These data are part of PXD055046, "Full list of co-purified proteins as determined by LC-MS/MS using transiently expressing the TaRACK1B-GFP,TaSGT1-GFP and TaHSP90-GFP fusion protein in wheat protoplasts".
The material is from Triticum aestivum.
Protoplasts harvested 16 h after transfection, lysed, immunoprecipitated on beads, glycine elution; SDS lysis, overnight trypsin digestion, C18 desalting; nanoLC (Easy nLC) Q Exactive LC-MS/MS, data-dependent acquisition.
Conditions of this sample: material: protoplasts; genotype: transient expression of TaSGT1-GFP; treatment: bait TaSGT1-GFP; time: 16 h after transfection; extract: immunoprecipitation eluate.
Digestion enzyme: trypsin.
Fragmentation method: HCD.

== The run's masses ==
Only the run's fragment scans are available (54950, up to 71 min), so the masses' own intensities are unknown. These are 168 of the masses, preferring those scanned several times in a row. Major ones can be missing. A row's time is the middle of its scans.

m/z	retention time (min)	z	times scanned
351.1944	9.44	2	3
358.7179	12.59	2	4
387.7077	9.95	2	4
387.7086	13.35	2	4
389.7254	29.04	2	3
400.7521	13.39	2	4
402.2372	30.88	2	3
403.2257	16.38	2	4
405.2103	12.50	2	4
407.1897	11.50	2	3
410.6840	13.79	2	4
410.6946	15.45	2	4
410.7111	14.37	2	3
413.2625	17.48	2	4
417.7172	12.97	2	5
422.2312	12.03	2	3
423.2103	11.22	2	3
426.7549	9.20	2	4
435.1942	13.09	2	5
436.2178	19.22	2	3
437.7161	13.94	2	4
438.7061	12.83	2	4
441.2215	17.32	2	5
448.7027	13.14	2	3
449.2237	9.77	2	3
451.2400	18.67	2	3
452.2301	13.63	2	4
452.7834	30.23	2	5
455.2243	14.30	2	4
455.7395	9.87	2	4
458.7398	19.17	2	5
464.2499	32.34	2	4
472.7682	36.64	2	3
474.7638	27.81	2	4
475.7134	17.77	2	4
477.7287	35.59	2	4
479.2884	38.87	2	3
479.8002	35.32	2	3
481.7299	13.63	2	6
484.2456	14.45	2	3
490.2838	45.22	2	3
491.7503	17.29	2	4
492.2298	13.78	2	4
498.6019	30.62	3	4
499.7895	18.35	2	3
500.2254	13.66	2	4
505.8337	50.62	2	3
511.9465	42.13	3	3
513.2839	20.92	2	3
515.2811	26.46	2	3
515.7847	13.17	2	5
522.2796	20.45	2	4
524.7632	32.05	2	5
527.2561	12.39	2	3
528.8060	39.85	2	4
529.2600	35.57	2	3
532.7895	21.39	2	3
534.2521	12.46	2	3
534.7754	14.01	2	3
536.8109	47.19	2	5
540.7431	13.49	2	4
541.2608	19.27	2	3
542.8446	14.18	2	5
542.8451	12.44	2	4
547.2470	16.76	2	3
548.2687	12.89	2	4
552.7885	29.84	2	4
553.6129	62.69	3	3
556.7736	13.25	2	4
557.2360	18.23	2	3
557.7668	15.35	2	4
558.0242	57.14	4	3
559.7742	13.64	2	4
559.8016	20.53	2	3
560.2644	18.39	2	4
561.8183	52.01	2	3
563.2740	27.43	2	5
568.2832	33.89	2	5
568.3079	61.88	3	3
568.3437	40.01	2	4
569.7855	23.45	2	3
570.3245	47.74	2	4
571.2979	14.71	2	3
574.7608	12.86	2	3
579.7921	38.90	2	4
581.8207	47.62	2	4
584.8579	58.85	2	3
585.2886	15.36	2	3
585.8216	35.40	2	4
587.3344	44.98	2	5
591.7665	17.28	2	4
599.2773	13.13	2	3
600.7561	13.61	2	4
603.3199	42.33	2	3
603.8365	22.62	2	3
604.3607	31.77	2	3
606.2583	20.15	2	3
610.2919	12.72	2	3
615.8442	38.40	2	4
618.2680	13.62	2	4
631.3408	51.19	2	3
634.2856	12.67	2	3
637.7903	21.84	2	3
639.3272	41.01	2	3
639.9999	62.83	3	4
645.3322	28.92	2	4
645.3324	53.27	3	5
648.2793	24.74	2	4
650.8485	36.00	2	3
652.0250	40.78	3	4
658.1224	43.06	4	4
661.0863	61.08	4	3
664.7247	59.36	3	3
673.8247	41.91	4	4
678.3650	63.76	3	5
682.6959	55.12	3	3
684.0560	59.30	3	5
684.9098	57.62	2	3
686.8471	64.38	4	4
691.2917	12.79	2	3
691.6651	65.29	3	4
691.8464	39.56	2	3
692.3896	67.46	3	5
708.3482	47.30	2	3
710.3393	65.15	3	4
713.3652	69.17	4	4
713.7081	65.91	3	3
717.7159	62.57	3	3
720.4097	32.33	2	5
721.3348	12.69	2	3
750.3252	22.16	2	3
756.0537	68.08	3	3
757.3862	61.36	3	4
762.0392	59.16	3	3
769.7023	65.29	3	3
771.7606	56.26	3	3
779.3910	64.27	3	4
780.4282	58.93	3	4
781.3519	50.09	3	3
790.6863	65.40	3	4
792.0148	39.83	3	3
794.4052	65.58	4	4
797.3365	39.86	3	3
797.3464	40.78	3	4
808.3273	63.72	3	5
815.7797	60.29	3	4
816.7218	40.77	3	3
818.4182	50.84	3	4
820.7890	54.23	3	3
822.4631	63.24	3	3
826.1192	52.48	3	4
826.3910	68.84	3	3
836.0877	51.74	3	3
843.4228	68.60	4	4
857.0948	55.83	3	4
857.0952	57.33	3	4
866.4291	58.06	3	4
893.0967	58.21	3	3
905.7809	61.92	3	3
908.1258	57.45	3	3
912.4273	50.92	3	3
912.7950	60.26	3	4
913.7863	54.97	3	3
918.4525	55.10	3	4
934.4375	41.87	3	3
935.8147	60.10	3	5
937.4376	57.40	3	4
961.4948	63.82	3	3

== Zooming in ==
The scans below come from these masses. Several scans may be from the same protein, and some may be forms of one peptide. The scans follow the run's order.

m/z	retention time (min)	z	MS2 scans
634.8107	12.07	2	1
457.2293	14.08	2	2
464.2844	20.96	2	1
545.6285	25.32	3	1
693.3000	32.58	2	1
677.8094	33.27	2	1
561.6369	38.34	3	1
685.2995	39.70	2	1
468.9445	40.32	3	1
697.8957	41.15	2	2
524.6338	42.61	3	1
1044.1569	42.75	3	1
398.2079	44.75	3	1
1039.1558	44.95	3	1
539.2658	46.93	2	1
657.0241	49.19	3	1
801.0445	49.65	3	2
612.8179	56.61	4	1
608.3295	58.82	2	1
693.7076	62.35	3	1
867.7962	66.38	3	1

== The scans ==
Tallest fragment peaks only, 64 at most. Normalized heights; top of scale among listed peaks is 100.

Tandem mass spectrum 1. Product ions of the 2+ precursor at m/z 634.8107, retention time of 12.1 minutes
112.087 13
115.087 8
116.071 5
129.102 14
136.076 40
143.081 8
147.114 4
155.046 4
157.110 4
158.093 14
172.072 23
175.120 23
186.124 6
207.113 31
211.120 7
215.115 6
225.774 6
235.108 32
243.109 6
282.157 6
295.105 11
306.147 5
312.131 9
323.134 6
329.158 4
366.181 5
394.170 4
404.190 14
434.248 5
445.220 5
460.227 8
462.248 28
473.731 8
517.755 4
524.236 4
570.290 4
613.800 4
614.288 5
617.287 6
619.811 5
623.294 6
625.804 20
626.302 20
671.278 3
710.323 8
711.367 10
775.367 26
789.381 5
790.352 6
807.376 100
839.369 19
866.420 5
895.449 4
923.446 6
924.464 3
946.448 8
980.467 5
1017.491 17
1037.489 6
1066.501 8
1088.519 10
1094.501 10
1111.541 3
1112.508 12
Likeliest peptide: YAARPSYGGGGGR (99%)
From: RNA helicase (CFC21_052215, A0A9R1G933)
Assigned peaks:
112.087  imm(R-NH3)
115.087  AA-CO internal
136.076  imm(Y)
143.081  AA internal
157.110  y1-H2O
158.093  y1-NH3
172.072  GGG internal
175.120  y1
207.113  a2
215.115  y2-NH3
235.108  b2
306.147  b3
329.158  y4-NH3
404.190  y9(2+)
445.220  b4-NH3
460.227  y6
462.248  b4
473.731  y10-NH3(2+)
517.755  y11(2+)
623.294  y7
625.804  prec-H2O(2+)
626.302  prec-NH3(2+)
710.323  y8
790.352  y9-NH3
807.376  y9
866.420  b8
895.449  a9
923.446  b9
946.448  y10-NH3
980.467  b10
1017.491  y11-NH3
1037.489  b11
1088.519  y12-NH3
1094.501  b12

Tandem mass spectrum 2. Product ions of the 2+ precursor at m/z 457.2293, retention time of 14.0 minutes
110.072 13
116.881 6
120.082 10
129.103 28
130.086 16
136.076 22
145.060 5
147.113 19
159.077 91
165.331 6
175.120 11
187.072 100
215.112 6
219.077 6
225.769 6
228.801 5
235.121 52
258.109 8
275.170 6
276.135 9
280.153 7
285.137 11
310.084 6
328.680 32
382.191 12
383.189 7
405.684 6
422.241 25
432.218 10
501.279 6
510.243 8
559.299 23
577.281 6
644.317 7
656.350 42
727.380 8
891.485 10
Likeliest peptide: DAAPHFQK (99%)
From: Protein transport protein SEC23 (CFC21_057572, A0A9R1KGY3)
Assigned peaks:
110.072  imm(H)
120.082  imm(F)
129.103  y1-H2O
130.086  y1-NH3
147.113  y1
159.077  a2
187.072  b2
235.121  PH internal
258.109  b3
275.170  y2
276.135  FQ internal
280.153  y4(2+)
285.137  HF internal
328.680  y5(2+)
382.191  PHF internal
422.241  y3
510.243  PHFQ internal
559.299  y4
656.350  y5

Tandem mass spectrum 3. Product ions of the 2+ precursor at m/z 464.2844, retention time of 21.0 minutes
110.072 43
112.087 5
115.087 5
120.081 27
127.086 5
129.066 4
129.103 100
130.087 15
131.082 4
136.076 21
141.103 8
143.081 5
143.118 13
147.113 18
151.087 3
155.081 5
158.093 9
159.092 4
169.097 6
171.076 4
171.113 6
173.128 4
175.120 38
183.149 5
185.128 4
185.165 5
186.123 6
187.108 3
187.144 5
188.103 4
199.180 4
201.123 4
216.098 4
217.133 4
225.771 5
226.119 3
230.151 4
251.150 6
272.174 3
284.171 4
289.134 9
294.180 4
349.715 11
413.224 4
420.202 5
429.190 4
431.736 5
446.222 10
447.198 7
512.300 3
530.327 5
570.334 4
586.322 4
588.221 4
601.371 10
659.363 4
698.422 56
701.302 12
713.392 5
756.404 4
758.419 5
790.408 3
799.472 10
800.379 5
Likeliest peptide: KTPAELLR (99%)
From: Charged multivesicular body protein 2a (LOC123096805, W5ECT5)
Assigned peaks:
112.087  imm(R-NH3)
158.093  y1-NH3
175.120  y1
230.151  b2
349.715  y6(2+)
601.371  y5
698.422  y6
799.472  y7

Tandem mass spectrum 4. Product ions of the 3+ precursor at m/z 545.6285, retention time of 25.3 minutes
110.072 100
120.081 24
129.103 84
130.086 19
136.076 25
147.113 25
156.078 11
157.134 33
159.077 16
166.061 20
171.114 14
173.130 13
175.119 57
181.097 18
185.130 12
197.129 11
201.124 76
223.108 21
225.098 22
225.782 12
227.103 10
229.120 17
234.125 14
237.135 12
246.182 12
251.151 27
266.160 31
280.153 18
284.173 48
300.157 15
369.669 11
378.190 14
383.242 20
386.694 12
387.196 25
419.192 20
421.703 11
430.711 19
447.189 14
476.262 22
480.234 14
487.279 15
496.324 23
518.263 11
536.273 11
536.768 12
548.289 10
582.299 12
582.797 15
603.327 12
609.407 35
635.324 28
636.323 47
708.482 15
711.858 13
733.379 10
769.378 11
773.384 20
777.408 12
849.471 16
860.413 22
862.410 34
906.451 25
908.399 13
Likeliest peptide: LHGPAM(ox)DSTVILVHK via the M+1 peak (98%)
From: Glutamate--tRNA ligase, chloroplastic/mitochondrial (LOC123135880, A0A3B6PII2)
Assigned peaks:
110.072  imm(H)
129.103  y1-H2O
130.086  y1-NH3
147.113  y1
251.151  b2
266.160  y2-H2O
284.173  y2
369.669  b7(2+)
383.242  y3
476.262  b5
496.324  y4
609.407  y5
708.482  y6
862.410  b9-CH4SO
908.399  b9-H2O

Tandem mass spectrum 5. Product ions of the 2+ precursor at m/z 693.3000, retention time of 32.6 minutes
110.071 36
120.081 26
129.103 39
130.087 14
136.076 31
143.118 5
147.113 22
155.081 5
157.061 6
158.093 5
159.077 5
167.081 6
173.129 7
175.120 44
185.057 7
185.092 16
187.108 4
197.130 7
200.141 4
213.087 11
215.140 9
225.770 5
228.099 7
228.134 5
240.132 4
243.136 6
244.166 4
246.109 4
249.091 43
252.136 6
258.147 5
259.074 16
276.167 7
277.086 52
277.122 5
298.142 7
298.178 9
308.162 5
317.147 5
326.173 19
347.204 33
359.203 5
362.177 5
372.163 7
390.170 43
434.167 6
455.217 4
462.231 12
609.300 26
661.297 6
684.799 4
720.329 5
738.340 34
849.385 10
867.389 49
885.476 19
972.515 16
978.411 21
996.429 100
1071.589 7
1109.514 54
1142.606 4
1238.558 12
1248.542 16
Likeliest peptide: M(ox)EIEEEFDATR (99%)
From: Protein transport protein SEC23 (CFC21_057572, A0A9R1KGY3)
Assigned peaks:
120.081  imm(F)
158.093  y1-NH3
175.120  y1
213.087  b2-CH4SO
215.140  EI-CO internal
243.136  EI internal
249.091  a2
259.074  b2-H2O
276.167  y2
277.086  b2
326.173  b3-CH4SO
347.204  y3
362.177  a3
372.163  b3-H2O
390.170  b3
455.217  b4-CH4SO
462.231  y4
609.300  y5
661.297  prec-CH4SO(2+)
720.329  y6-H2O
738.340  y6
867.389  y7
978.411  y8-H2O
996.429  y8
1109.514  y9
1238.558  y10

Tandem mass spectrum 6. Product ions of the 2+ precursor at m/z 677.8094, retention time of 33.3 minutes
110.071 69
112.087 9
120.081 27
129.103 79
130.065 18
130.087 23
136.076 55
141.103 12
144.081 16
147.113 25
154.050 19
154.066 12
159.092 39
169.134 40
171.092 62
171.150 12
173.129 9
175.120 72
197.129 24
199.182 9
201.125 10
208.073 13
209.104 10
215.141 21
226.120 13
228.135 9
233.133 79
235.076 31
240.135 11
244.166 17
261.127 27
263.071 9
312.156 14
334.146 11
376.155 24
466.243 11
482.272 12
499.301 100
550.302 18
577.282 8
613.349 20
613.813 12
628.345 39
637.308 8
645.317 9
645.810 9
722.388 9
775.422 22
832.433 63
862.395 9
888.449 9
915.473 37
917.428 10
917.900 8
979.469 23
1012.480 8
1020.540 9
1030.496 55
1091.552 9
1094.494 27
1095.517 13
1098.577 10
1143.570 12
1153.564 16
Likeliest peptide: M(ox)LDM(ox)GFEPQVR (99%)
From: RNA helicase (CFC21_052215, A0A9R1G933)
Assigned peaks:
112.087  imm(R-NH3)
120.081  imm(F)
175.120  y1
197.129  b2-CH4SO
233.133  a2
261.127  b2
312.156  b3-CH4SO
376.155  b3
482.272  y4-NH3
499.301  y4
628.345  y5
645.810  prec-CH4SO(2+)
832.433  y7
915.473  y8-CH4SO
979.469  y8
1030.496  y9-CH4SO
1094.494  y9

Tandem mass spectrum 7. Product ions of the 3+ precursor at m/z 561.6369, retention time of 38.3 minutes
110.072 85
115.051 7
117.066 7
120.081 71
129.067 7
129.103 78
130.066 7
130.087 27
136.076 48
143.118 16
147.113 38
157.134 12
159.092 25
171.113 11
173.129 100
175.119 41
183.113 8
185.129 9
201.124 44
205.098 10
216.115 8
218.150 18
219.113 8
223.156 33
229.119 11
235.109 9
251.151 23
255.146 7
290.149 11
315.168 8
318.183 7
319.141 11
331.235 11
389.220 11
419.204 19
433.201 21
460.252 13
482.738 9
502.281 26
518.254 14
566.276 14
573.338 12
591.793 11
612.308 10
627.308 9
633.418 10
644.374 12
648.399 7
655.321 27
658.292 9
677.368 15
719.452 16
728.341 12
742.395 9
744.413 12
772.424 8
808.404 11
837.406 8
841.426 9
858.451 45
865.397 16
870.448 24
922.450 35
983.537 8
Likeliest peptide: GSGWKPDHVAFAVLAK (99%)
From: Smr domain-containing protein (CFC21_081286, A0A9R1L3T1)
Assigned peaks:
110.072  imm(H)
117.066  a2
120.081  imm(F)
129.103  y1-H2O
130.087  y1-NH3
147.113  y1
159.092  imm(W)
201.124  y2-NH3
218.150  y2
290.149  AFA internal
318.183  VAF internal
331.235  y3
389.220  VAFA internal
433.201  b8(2+)
482.738  b9(2+)
518.254  b10(2+)
591.793  b11(2+)
627.308  b12(2+)
719.452  y7
728.341  b7
837.406  a8
865.397  b8

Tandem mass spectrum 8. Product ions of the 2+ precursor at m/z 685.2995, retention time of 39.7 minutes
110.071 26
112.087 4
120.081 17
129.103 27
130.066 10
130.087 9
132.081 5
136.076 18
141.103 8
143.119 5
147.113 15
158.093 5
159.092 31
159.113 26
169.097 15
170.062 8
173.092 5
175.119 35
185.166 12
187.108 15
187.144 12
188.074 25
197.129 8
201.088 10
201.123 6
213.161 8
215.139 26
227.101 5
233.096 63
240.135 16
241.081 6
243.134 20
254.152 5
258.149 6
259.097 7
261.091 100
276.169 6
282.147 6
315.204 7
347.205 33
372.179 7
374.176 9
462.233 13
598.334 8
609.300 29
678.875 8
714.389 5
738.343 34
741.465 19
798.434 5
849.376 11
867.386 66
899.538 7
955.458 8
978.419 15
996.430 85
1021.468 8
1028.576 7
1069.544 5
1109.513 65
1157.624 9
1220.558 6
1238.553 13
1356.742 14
Against scan 5, this peptide measures about 16.00 Da lighter. The peaks in common include that scan's y3, y4, y5, y6, y7, y8, y9 and y10. Shifted by that mass: that scan's b2 to 261.091, b3 to 374.176.
Likeliest peptide: MEIEEEFDATR (99%)
From: Protein transport protein SEC23 (CFC21_057572, A0A9R1KGY3)
Assigned peaks:
112.087  imm(R-NH3)
120.081  imm(F)
158.093  y1-NH3
173.092  AT internal
175.119  y1
215.139  EI-CO internal
233.096  a2
243.134  EI internal
261.091  b2
276.169  y2
347.205  y3
372.179  EIE internal
374.176  b3
462.233  y4
609.300  y5
738.343  y6
849.376  y7-H2O
867.386  y7
978.419  y8-H2O
996.430  y8
1109.513  y9
1238.553  y10

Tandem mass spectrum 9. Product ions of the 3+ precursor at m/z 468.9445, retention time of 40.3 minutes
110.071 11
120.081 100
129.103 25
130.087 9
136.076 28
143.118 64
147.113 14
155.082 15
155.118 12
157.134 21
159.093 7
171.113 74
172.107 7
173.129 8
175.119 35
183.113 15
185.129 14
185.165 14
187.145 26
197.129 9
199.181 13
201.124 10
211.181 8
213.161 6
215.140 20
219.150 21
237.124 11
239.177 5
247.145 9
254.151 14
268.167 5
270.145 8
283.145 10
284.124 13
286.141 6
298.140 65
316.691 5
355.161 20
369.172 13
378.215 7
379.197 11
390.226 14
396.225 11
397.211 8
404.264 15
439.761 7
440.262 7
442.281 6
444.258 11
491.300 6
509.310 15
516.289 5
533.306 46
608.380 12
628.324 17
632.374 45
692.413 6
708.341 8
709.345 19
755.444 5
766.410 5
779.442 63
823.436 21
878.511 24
Likeliest peptide: QALTLVFVETKR (98%)
From: RNA helicase (CFC21_052215, A0A9R1G933)
Assigned peaks:
120.081  imm(F)
172.107  a2
175.119  y1
316.691  y5(2+)
390.226  y6(2+)
396.225  b4-H2O
397.211  b4-NH3
404.264  y3
439.761  y7(2+)
440.262  y7(2+)+i
509.310  b5-H2O
533.306  y4
608.380  b6-H2O
632.374  y5
755.444  b7-H2O
779.442  y6
878.511  y7

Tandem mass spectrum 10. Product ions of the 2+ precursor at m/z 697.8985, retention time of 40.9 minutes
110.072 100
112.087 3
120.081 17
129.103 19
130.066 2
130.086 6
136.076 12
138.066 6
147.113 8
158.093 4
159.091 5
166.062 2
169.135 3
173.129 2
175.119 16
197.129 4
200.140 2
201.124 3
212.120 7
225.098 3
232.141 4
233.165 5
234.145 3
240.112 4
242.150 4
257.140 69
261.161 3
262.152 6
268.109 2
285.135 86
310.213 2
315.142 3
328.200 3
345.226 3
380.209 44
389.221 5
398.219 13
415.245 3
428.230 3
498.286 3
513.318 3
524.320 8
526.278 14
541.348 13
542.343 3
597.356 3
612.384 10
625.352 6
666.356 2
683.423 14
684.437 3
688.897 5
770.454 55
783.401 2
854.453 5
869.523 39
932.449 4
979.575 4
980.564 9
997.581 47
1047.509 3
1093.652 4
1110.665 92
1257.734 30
Likeliest peptide: HFLQVSAAPVLGR (99%)
From: Phospholipase A1 (CFC21_008406, A0A9R1ISP6)
Assigned peaks:
110.072  imm(H)
112.087  imm(R-NH3)
120.081  imm(F)
158.093  y1-NH3
169.135  PV-CO internal
175.119  y1
197.129  PV internal
232.141  y2
233.165  FL-CO internal
242.150  LQ internal
257.140  a2
261.161  FL internal
285.135  b2
310.213  PVL internal
328.200  y3-NH3
345.226  y3
380.209  b3-H2O
389.221  FLQ internal
398.219  b3
498.286  a4
524.320  y5-NH3
526.278  b4
541.348  y5
597.356  a5
612.384  y6
625.352  b5
683.423  y7
688.897  prec-H2O(2+)
770.454  y8
854.453  b8
869.523  y9
979.575  y10-H2O
997.581  y10
1110.665  y11
1257.734  y12

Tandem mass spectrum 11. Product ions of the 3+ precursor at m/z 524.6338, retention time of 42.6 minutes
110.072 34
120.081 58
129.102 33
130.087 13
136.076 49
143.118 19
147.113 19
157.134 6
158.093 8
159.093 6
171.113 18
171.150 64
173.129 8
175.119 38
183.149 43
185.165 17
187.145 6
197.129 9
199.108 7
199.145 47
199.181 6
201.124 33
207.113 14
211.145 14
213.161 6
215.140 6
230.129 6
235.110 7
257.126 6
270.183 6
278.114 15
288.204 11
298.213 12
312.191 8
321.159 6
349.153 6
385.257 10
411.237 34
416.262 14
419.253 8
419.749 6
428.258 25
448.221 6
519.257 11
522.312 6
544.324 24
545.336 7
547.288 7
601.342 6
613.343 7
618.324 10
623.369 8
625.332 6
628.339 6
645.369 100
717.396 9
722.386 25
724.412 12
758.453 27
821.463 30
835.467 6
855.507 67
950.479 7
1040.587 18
Likeliest peptide: VVVAYGGAPITQQLR (99%)
From: RNA helicase (CFC21_052215, A0A9R1G933)
Assigned peaks:
136.076  imm(Y)
143.118  VA-CO internal
158.093  y1-NH3
171.113  VA internal
171.150  a2
175.119  y1
183.149  PI-CO internal
187.145  IT-CO internal
197.129  IT-H2O internal
199.145  b2
207.113  AY-CO internal
211.145  PI internal
215.140  IT internal
235.110  AY internal
257.126  QQ internal
270.183  VVA internal
278.114  YGG internal
288.204  y2
298.213  b3
312.191  PIT internal
349.153  AYGG internal
416.262  y3
419.253  y7-H2O(2+)
428.258  y7(2+)
544.324  y4
645.369  y5
717.396  b8
758.453  y6
855.507  y7
1040.587  y10

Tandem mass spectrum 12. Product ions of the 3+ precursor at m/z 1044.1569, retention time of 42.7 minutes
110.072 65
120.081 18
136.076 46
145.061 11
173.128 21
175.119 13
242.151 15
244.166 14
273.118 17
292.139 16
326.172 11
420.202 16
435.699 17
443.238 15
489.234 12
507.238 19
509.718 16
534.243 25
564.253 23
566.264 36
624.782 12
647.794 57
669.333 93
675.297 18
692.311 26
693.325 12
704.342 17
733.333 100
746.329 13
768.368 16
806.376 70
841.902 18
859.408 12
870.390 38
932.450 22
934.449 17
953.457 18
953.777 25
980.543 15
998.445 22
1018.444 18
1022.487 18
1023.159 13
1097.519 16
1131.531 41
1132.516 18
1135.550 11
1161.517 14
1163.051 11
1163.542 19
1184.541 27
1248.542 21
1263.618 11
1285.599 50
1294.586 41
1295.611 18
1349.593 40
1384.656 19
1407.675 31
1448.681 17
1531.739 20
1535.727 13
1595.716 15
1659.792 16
Likeliest peptide: SGQPGHQNPDLYIQFVTSYQHPEGQM(ox)R (99%)
From: Protein transport protein SEC23 (CFC21_057572, A0A9R1KGY3)
Assigned peaks:
110.072  imm(H)
120.081  imm(F)
136.076  imm(Y)
145.061  b2
175.119  y1
242.151  IQ internal
273.118  b3
292.139  PGH internal
326.172  PDL internal
420.202  QPGH internal
435.699  y7(2+)
443.238  y4-CH4SO
489.234  PDLY internal
507.238  y4
509.718  b10(2+)
534.243  PGHQN internal
564.253  b6
566.264  b11(2+)
624.782  y10(2+)
647.794  b12(2+)
669.333  y6-CH4SO
675.297  y11(2+)
692.311  b7
704.342  b13(2+)
733.333  y6
768.368  b14(2+)
841.902  b15(2+)
870.390  y7
934.449  y8-CH4SO
953.457  y24(3+)
998.445  y8
1018.444  b10
1097.519  y9-CH4SO
1131.531  b11
1161.517  y9
1163.051  y19(2+)
1184.541  y10-CH4SO
1248.542  y10
1285.599  y11-CH4SO
1294.586  b12
1349.593  y11
1384.656  y12-CH4SO
1407.675  b13
1448.681  y12
1531.739  y13-CH4SO
1535.727  b14
1595.716  y13
1659.792  y14-CH4SO

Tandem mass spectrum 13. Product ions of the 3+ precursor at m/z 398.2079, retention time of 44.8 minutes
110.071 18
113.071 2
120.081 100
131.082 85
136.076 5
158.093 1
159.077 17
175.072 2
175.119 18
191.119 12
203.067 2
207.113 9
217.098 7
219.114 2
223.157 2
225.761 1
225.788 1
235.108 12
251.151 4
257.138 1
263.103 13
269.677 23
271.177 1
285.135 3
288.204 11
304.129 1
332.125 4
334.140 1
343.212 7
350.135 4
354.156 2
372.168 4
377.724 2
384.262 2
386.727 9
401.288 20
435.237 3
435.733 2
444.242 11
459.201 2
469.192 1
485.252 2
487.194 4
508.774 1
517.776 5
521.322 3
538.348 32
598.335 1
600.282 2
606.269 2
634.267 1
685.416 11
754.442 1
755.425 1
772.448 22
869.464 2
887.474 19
Likeliest peptide: SAFDSFHLLR (99%)
From: Phospholipase A1 (CFC21_008406, A0A9R1ISP6)
Assigned peaks:
110.071  imm(H)
120.081  imm(F)
131.082  a2
158.093  y1-NH3
159.077  b2
175.072  DS-CO internal
175.119  y1
191.119  AF-CO internal
203.067  DS internal
207.113  SF-CO internal
217.098  SF-H2O internal
219.114  AF internal
223.157  HL-CO internal
235.108  SF internal
251.151  HL internal
257.138  FH-CO internal
263.103  FD internal
269.677  y4(2+)
271.177  y2-NH3
285.135  FH internal
288.204  y2
332.125  FDS-H2O internal
334.140  AFD internal
343.212  y5(2+)
350.135  FDS internal
354.156  SFH-H2O internal
372.168  SFH internal
377.724  y6-H2O(2+)
384.262  y3-NH3
386.727  y6(2+)
401.288  y3
435.237  y7-H2O(2+)
444.242  y7(2+)
485.252  SFHL internal
487.194  DSFH internal
508.774  y8-H2O(2+)
517.776  y8(2+)
521.322  y4-NH3
538.348  y4
685.416  y5
754.442  y6-H2O
755.425  y6-NH3
772.448  y6
869.464  y7-H2O
887.474  y7

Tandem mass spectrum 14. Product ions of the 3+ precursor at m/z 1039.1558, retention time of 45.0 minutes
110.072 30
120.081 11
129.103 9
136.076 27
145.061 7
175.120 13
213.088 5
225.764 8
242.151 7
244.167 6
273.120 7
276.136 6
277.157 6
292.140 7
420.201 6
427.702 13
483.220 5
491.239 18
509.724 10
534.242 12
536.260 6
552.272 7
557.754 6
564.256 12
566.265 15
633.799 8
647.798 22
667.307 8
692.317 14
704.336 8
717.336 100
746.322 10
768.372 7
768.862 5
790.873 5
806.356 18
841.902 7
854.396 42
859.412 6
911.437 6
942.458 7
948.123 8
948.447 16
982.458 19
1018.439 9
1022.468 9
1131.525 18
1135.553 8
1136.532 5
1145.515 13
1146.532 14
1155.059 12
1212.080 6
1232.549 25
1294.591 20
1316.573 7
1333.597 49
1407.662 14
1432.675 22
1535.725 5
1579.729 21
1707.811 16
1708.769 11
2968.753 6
Likeliest peptide: SGQPGHQNPDLYIQFVTSYQHPEGQMR via the M+1 peak (99%)
From: Protein transport protein SEC23 (CFC21_057572, A0A9R1KGY3)
Assigned peaks:
110.072  imm(H)
120.081  imm(F)
136.076  imm(Y)
145.061  b2
175.120  y1
213.088  PD internal
242.151  IQ internal
273.120  b3
276.136  QF internal
277.157  LY internal
292.140  PGH internal
420.201  QPGH internal
427.702  y7(2+)
483.220  y8-NH3(2+)
491.239  y4
509.724  b10(2+)
534.242  PGHQN internal
536.260  a6
557.754  b11-NH3(2+)
564.256  b6
566.265  b11(2+)
647.798  b12(2+)
667.307  y11(2+)
692.317  b7
704.336  b13(2+)
717.336  y6
768.372  b14(2+)
806.356  b8
841.902  b15(2+)
854.396  y7
948.123  y24(3+)
982.458  y8
1018.439  b10
1131.525  b11
1145.515  y9
1146.532  y19-NH3(2+)
1155.059  y19(2+)
1212.080  y20(2+)
1232.549  y10
1294.591  b12
1316.573  y11-NH3
1333.597  y11
1407.662  b13
1432.675  y12
1535.725  b14
1579.729  y13
1707.811  y14

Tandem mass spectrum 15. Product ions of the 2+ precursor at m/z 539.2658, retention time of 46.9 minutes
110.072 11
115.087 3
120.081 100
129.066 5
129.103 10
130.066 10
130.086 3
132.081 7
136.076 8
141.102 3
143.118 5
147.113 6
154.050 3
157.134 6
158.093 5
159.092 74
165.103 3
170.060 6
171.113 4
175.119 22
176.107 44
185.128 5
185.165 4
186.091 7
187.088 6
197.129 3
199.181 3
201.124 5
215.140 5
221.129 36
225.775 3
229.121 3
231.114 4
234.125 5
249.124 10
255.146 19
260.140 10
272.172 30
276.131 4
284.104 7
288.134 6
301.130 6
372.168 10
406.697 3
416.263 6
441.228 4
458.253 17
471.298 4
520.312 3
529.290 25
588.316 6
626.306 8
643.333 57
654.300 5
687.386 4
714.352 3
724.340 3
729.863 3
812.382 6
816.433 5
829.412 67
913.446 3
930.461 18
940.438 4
Likeliest peptide: FTWNAWPR (99%)
From: Protein transport protein SEC23 (CFC21_057572, A0A9R1KGY3)
Assigned peaks:
120.081  imm(F)
158.093  y1-NH3
159.092  imm(W)
175.119  y1
221.129  a2
231.114  b2-H2O
249.124  b2
255.146  y2-NH3
260.140  TW-CO internal
272.172  y2
288.134  TW internal
301.130  WN internal
372.168  WNA internal
406.697  y6-NH3(2+)
441.228  y3-NH3
458.253  y3
529.290  y4
626.306  y5-NH3
643.333  y5
812.382  y6-NH3
829.412  y6
930.461  y7

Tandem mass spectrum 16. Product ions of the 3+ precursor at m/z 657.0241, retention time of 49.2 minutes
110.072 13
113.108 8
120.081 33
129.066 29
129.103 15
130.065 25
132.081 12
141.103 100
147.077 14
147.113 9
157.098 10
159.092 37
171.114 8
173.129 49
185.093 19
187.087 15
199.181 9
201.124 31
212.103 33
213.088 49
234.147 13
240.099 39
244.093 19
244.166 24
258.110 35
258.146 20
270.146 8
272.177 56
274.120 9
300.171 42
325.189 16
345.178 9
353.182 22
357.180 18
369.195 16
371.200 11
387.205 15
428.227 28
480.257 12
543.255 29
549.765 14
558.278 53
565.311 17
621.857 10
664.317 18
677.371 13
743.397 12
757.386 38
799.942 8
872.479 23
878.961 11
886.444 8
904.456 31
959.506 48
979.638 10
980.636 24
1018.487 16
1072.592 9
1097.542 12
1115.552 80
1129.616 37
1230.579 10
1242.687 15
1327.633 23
Likeliest peptide: EQILDQLGLSGGGRPGFPK (99%)
From: Protein transport protein SEC23 (CFC21_057572, A0A9R1KGY3)
Assigned peaks:
120.081  imm(F)
129.103  y1-H2O
147.113  y1
240.099  b2-H2O
244.166  y2
258.110  b2
258.146  GLS internal
353.182  b3-H2O
357.180  LDQ internal
428.227  y9-NH3(2+)
480.257  y10(2+)
565.311  y12(2+)
621.857  y13(2+)
677.371  y14-NH3(2+)
743.397  y15(2+)
799.942  y16(2+)
872.479  y9
959.506  y10
1072.592  y11
1129.616  y12
1242.687  y13

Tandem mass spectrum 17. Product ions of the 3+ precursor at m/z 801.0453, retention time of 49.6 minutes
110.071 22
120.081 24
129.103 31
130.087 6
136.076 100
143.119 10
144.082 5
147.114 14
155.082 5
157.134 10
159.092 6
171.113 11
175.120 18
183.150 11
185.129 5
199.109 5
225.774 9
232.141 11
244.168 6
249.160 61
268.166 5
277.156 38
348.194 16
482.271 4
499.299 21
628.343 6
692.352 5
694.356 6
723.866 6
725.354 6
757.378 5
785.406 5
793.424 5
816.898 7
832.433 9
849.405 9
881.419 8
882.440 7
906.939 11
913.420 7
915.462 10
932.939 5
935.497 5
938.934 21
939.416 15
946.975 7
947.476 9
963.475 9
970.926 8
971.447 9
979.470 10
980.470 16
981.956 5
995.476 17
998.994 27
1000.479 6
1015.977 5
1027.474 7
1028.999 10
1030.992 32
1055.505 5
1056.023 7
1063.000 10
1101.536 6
Relative to scan 6, this peptide measures about 1046.51 Da heavier. Recurring here: that scan's y1, y4, y5, y7 and y8.
Likeliest peptide: YLALDEADRM(ox)LDM(ox)GFEPQVR (90%)
From: RNA helicase (CFC21_052215, A0A9R1G933)
Assigned peaks:
120.081  imm(F)
136.076  imm(Y)
157.134  LA-CO internal
175.120  y1
185.129  LA internal
249.160  a2
277.156  b2
348.194  b3
482.271  y4-NH3
499.299  y4
628.343  y5
832.433  y7
881.419  y15-CH4SO(2+)
913.420  y15(2+)
938.934  y16-CH4SO(2+)
970.926  y16(2+)
979.470  y8
995.476  y17-CH4SO(2+)
1027.474  y17(2+)
1030.992  y18-CH4SO(2+)
1063.000  y18(2+)

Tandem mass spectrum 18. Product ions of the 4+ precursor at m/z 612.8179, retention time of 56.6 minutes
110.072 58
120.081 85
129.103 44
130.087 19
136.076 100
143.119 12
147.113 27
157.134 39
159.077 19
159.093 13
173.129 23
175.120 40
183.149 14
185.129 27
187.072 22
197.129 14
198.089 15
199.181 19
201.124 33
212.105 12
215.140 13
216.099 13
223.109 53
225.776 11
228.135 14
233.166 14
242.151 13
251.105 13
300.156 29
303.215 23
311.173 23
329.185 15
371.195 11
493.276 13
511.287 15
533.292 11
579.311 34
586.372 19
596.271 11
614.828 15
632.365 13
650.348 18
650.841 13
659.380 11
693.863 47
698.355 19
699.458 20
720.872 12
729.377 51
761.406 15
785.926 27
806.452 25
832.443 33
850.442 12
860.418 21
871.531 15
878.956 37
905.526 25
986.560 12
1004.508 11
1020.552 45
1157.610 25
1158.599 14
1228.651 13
Likeliest peptide: QSIISYGELASAAHDVFNLEKR (99%)
From: Phospholipase A1 (CFC21_008406, A0A9R1ISP6)
Assigned peaks:
110.072  imm(H)
120.081  imm(F)
136.076  imm(Y)
157.134  LA-CO internal
159.077  AS internal
173.129  SI-CO internal
175.120  y1
185.129  LA internal
187.072  GE internal
198.089  b2-H2O
201.124  SI internal
216.099  b2
223.109  SY-CO internal
228.135  NL internal
251.105  SY internal
300.156  GEL internal
303.215  y2
311.173  b3-H2O
329.185  b3
371.195  GELA internal
511.287  b5-H2O
579.311  y9(2+)
614.828  y10(2+)
650.348  y11(2+)
659.380  y5
693.863  y12(2+)
720.872  y13-NH3(2+)
729.377  y13(2+)
785.926  y14(2+)
806.452  y6
850.442  y15(2+)
860.418  b8-H2O
878.956  y16(2+)
905.526  y7
1020.552  y8
1157.610  y9
1228.651  y10

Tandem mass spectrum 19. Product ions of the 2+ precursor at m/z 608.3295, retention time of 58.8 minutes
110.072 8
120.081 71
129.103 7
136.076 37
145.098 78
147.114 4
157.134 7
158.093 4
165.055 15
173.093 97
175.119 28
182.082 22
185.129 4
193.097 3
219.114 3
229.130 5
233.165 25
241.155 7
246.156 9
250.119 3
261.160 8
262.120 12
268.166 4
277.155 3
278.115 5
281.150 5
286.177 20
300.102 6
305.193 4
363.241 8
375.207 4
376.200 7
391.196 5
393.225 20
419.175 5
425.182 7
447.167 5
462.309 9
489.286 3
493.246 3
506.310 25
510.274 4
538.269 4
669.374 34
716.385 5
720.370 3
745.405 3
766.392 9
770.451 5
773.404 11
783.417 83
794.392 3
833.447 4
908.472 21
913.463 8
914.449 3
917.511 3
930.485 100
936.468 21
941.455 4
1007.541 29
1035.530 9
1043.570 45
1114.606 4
Likeliest peptide: TALFNYLFAR (99%)
From: Glutamate--tRNA ligase, chloroplastic/mitochondrial (LOC123135880, A0A3B6PII2)
Assigned peaks:
120.081  imm(F)
136.076  imm(Y)
145.098  a2
157.134  AL-CO internal
158.093  y1-NH3
173.093  b2
175.119  y1
185.129  AL internal
219.114  FA internal
229.130  y2-NH3
233.165  LF-CO internal
246.156  y2
250.119  NY-CO internal
261.160  LF internal
262.120  FN internal
268.166  b3-H2O
277.155  YL internal
278.115  NY internal
286.177  b3
375.207  LFN internal
376.200  y3-NH3
391.196  NYL internal
393.225  y3
425.182  FNY internal
489.286  y4-NH3
506.310  y4
538.269  LFNY internal
669.374  y5
766.392  y6-NH3
783.417  y6
913.463  y7-NH3
930.485  y7
1043.570  y8
1114.606  y9

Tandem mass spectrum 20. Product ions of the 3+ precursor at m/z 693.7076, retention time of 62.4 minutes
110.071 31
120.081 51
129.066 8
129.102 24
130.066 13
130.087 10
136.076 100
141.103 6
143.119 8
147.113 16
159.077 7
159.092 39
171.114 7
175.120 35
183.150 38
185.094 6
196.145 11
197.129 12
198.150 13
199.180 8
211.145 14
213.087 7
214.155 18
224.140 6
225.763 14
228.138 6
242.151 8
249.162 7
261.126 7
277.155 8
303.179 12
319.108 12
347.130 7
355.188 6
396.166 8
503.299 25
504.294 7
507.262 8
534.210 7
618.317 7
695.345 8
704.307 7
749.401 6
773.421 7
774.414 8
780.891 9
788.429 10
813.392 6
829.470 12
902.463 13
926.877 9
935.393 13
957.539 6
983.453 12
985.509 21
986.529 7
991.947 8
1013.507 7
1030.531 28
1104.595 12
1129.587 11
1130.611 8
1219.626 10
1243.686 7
Likeliest peptide: QILYASAIDFQHLLQYR (75%)
From: SAM-dependent MTase RsmB/NOP-type domain-containing protein (LOC123104052, A0A3B6KHA8), if the peptide is right
Assigned peaks:
110.071  imm(H)
120.081  imm(F)
136.076  imm(Y)
175.120  y1
214.155  a2
224.140  b2-H2O
242.151  b2
829.470  y6
1104.595  y8
1219.626  y9

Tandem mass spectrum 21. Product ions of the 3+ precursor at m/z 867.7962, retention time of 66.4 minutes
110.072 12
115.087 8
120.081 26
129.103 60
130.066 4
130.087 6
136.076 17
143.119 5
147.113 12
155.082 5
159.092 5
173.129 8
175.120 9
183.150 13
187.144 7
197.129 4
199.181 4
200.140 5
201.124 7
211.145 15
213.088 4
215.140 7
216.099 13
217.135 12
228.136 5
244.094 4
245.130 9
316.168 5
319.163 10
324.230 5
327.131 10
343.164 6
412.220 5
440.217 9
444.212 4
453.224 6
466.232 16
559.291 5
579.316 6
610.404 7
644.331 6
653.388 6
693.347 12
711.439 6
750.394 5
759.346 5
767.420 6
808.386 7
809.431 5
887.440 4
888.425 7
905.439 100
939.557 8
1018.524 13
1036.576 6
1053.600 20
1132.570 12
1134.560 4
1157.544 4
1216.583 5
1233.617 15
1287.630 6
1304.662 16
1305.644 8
Likeliest peptide: GTKPLLTLDNPFATNLPDNLFGDK (90%)
From: PI-PLC Y-box domain-containing protein (LOC123127674, A0A3B6NQQ7)
Assigned peaks:
120.081  imm(F)
129.103  y1-H2O
130.087  y1-NH3
147.113  y1
183.150  PL-CO internal
187.144  LT-CO internal
197.129  LT-H2O internal
200.140  NL-CO internal
211.145  PL internal
213.088  PD internal
215.140  LT internal
216.099  TN internal
217.135  PF-CO internal
228.136  NL internal
245.130  PF internal
316.168  PFA internal
319.163  y3
324.230  PLL internal
327.131  DNP internal
343.164  LDN internal
440.217  LDNP internal
444.212  TLDN internal
453.224  y8(2+)
466.232  y4
579.316  y5
653.388  PLLTLD internal
711.439  b7
808.386  y7
905.439  y8
939.557  b9
1018.524  y9
1036.576  b10-NH3
1053.600  b10
1132.570  y10
1216.583  y11-NH3
1233.617  y11
1287.630  y12-NH3
1304.662  y12

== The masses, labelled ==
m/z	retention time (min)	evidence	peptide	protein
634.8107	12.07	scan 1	YAARPSYGGGGGR	RNA helicase (A0A9R1G933)
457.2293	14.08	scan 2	DAAPHFQK	Protein transport protein SEC23 (A0A9R1KGY3)
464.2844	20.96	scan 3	KTPAELLR	Charged multivesicular body protein 2a (W5ECT5)
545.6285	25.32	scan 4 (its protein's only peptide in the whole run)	LHGPAM(ox)DSTVILVHK via the M+1 peak	Glutamate--tRNA ligase, chloroplastic/mitochondrial (A0A3B6PII2) (rests on one peptide)
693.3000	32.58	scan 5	M(ox)EIEEEFDATR	Protein transport protein SEC23 (A0A9R1KGY3)
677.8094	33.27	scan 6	M(ox)LDM(ox)GFEPQVR	RNA helicase (A0A9R1G933)
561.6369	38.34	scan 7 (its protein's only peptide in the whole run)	GSGWKPDHVAFAVLAK	Smr domain-containing protein (A0A9R1L3T1) (rests on one peptide)
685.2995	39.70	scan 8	MEIEEEFDATR	Protein transport protein SEC23 (A0A9R1KGY3)
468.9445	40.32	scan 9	QALTLVFVETKR	RNA helicase (A0A9R1G933)
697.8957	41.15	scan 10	HFLQVSAAPVLGR	Phospholipase A1 (A0A9R1ISP6)
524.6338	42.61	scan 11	VVVAYGGAPITQQLR	RNA helicase (A0A9R1G933)
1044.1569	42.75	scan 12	SGQPGHQNPDLYIQFVTSYQHPEGQM(ox)R	Protein transport protein SEC23 (A0A9R1KGY3)
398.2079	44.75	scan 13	SAFDSFHLLR	Phospholipase A1 (A0A9R1ISP6)
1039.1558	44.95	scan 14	SGQPGHQNPDLYIQFVTSYQHPEGQMR via the M+1 peak	Protein transport protein SEC23 (A0A9R1KGY3)
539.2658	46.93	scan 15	FTWNAWPR	Protein transport protein SEC23 (A0A9R1KGY3)
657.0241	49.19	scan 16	EQILDQLGLSGGGRPGFPK	Protein transport protein SEC23 (A0A9R1KGY3)
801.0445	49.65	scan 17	YLALDEADRM(ox)LDM(ox)GFEPQVR	RNA helicase (A0A9R1G933)
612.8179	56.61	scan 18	QSIISYGELASAAHDVFNLEKR	Phospholipase A1 (A0A9R1ISP6)
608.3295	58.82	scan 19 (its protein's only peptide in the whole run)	TALFNYLFAR	Glutamate--tRNA ligase, chloroplastic/mitochondrial (A0A3B6PII2) (rests on one peptide)
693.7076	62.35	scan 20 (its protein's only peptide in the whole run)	QILYASAIDFQHLLQYR (uncertain)	SAM-dependent MTase RsmB/NOP-type domain-containing protein (A0A3B6KHA8), if the peptide is right (rests on one peptide)
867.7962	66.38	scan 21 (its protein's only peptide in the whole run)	GTKPLLTLDNPFATNLPDNLFGDK	PI-PLC Y-box domain-containing protein (A0A3B6NQQ7) (rests on one peptide)

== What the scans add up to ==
- Scans 1, 6, 9, 11 and 17: 5 peptides of RNA helicase (CFC21_052215, A0A9R1G933). These scans cover residues 308-322, 354-373, 458-469 and 591-603 of its 656 residues.
- Scans 2, 5, 8, 12, 14, 15 and 16: 5 peptides of Protein transport protein SEC23 (CFC21_057572, A0A9R1KGY3). These scans cover residues 22-29, 206-224, 338-345, 487-513 and 554-564 of its 782 residues.
- Scans 4 and 19: 2 peptides of Glutamate--tRNA ligase, chloroplastic/mitochondrial (LOC123135880, A0A3B6PII2). These scans cover residues 63-72 and 499-513 of its 560 residues.
- Scans 10, 13 and 18: 3 peptides of Phospholipase A1 (CFC21_008406, A0A9R1ISP6). These scans cover residues 54-75, 184-196 and 305-314 of its 434 residues.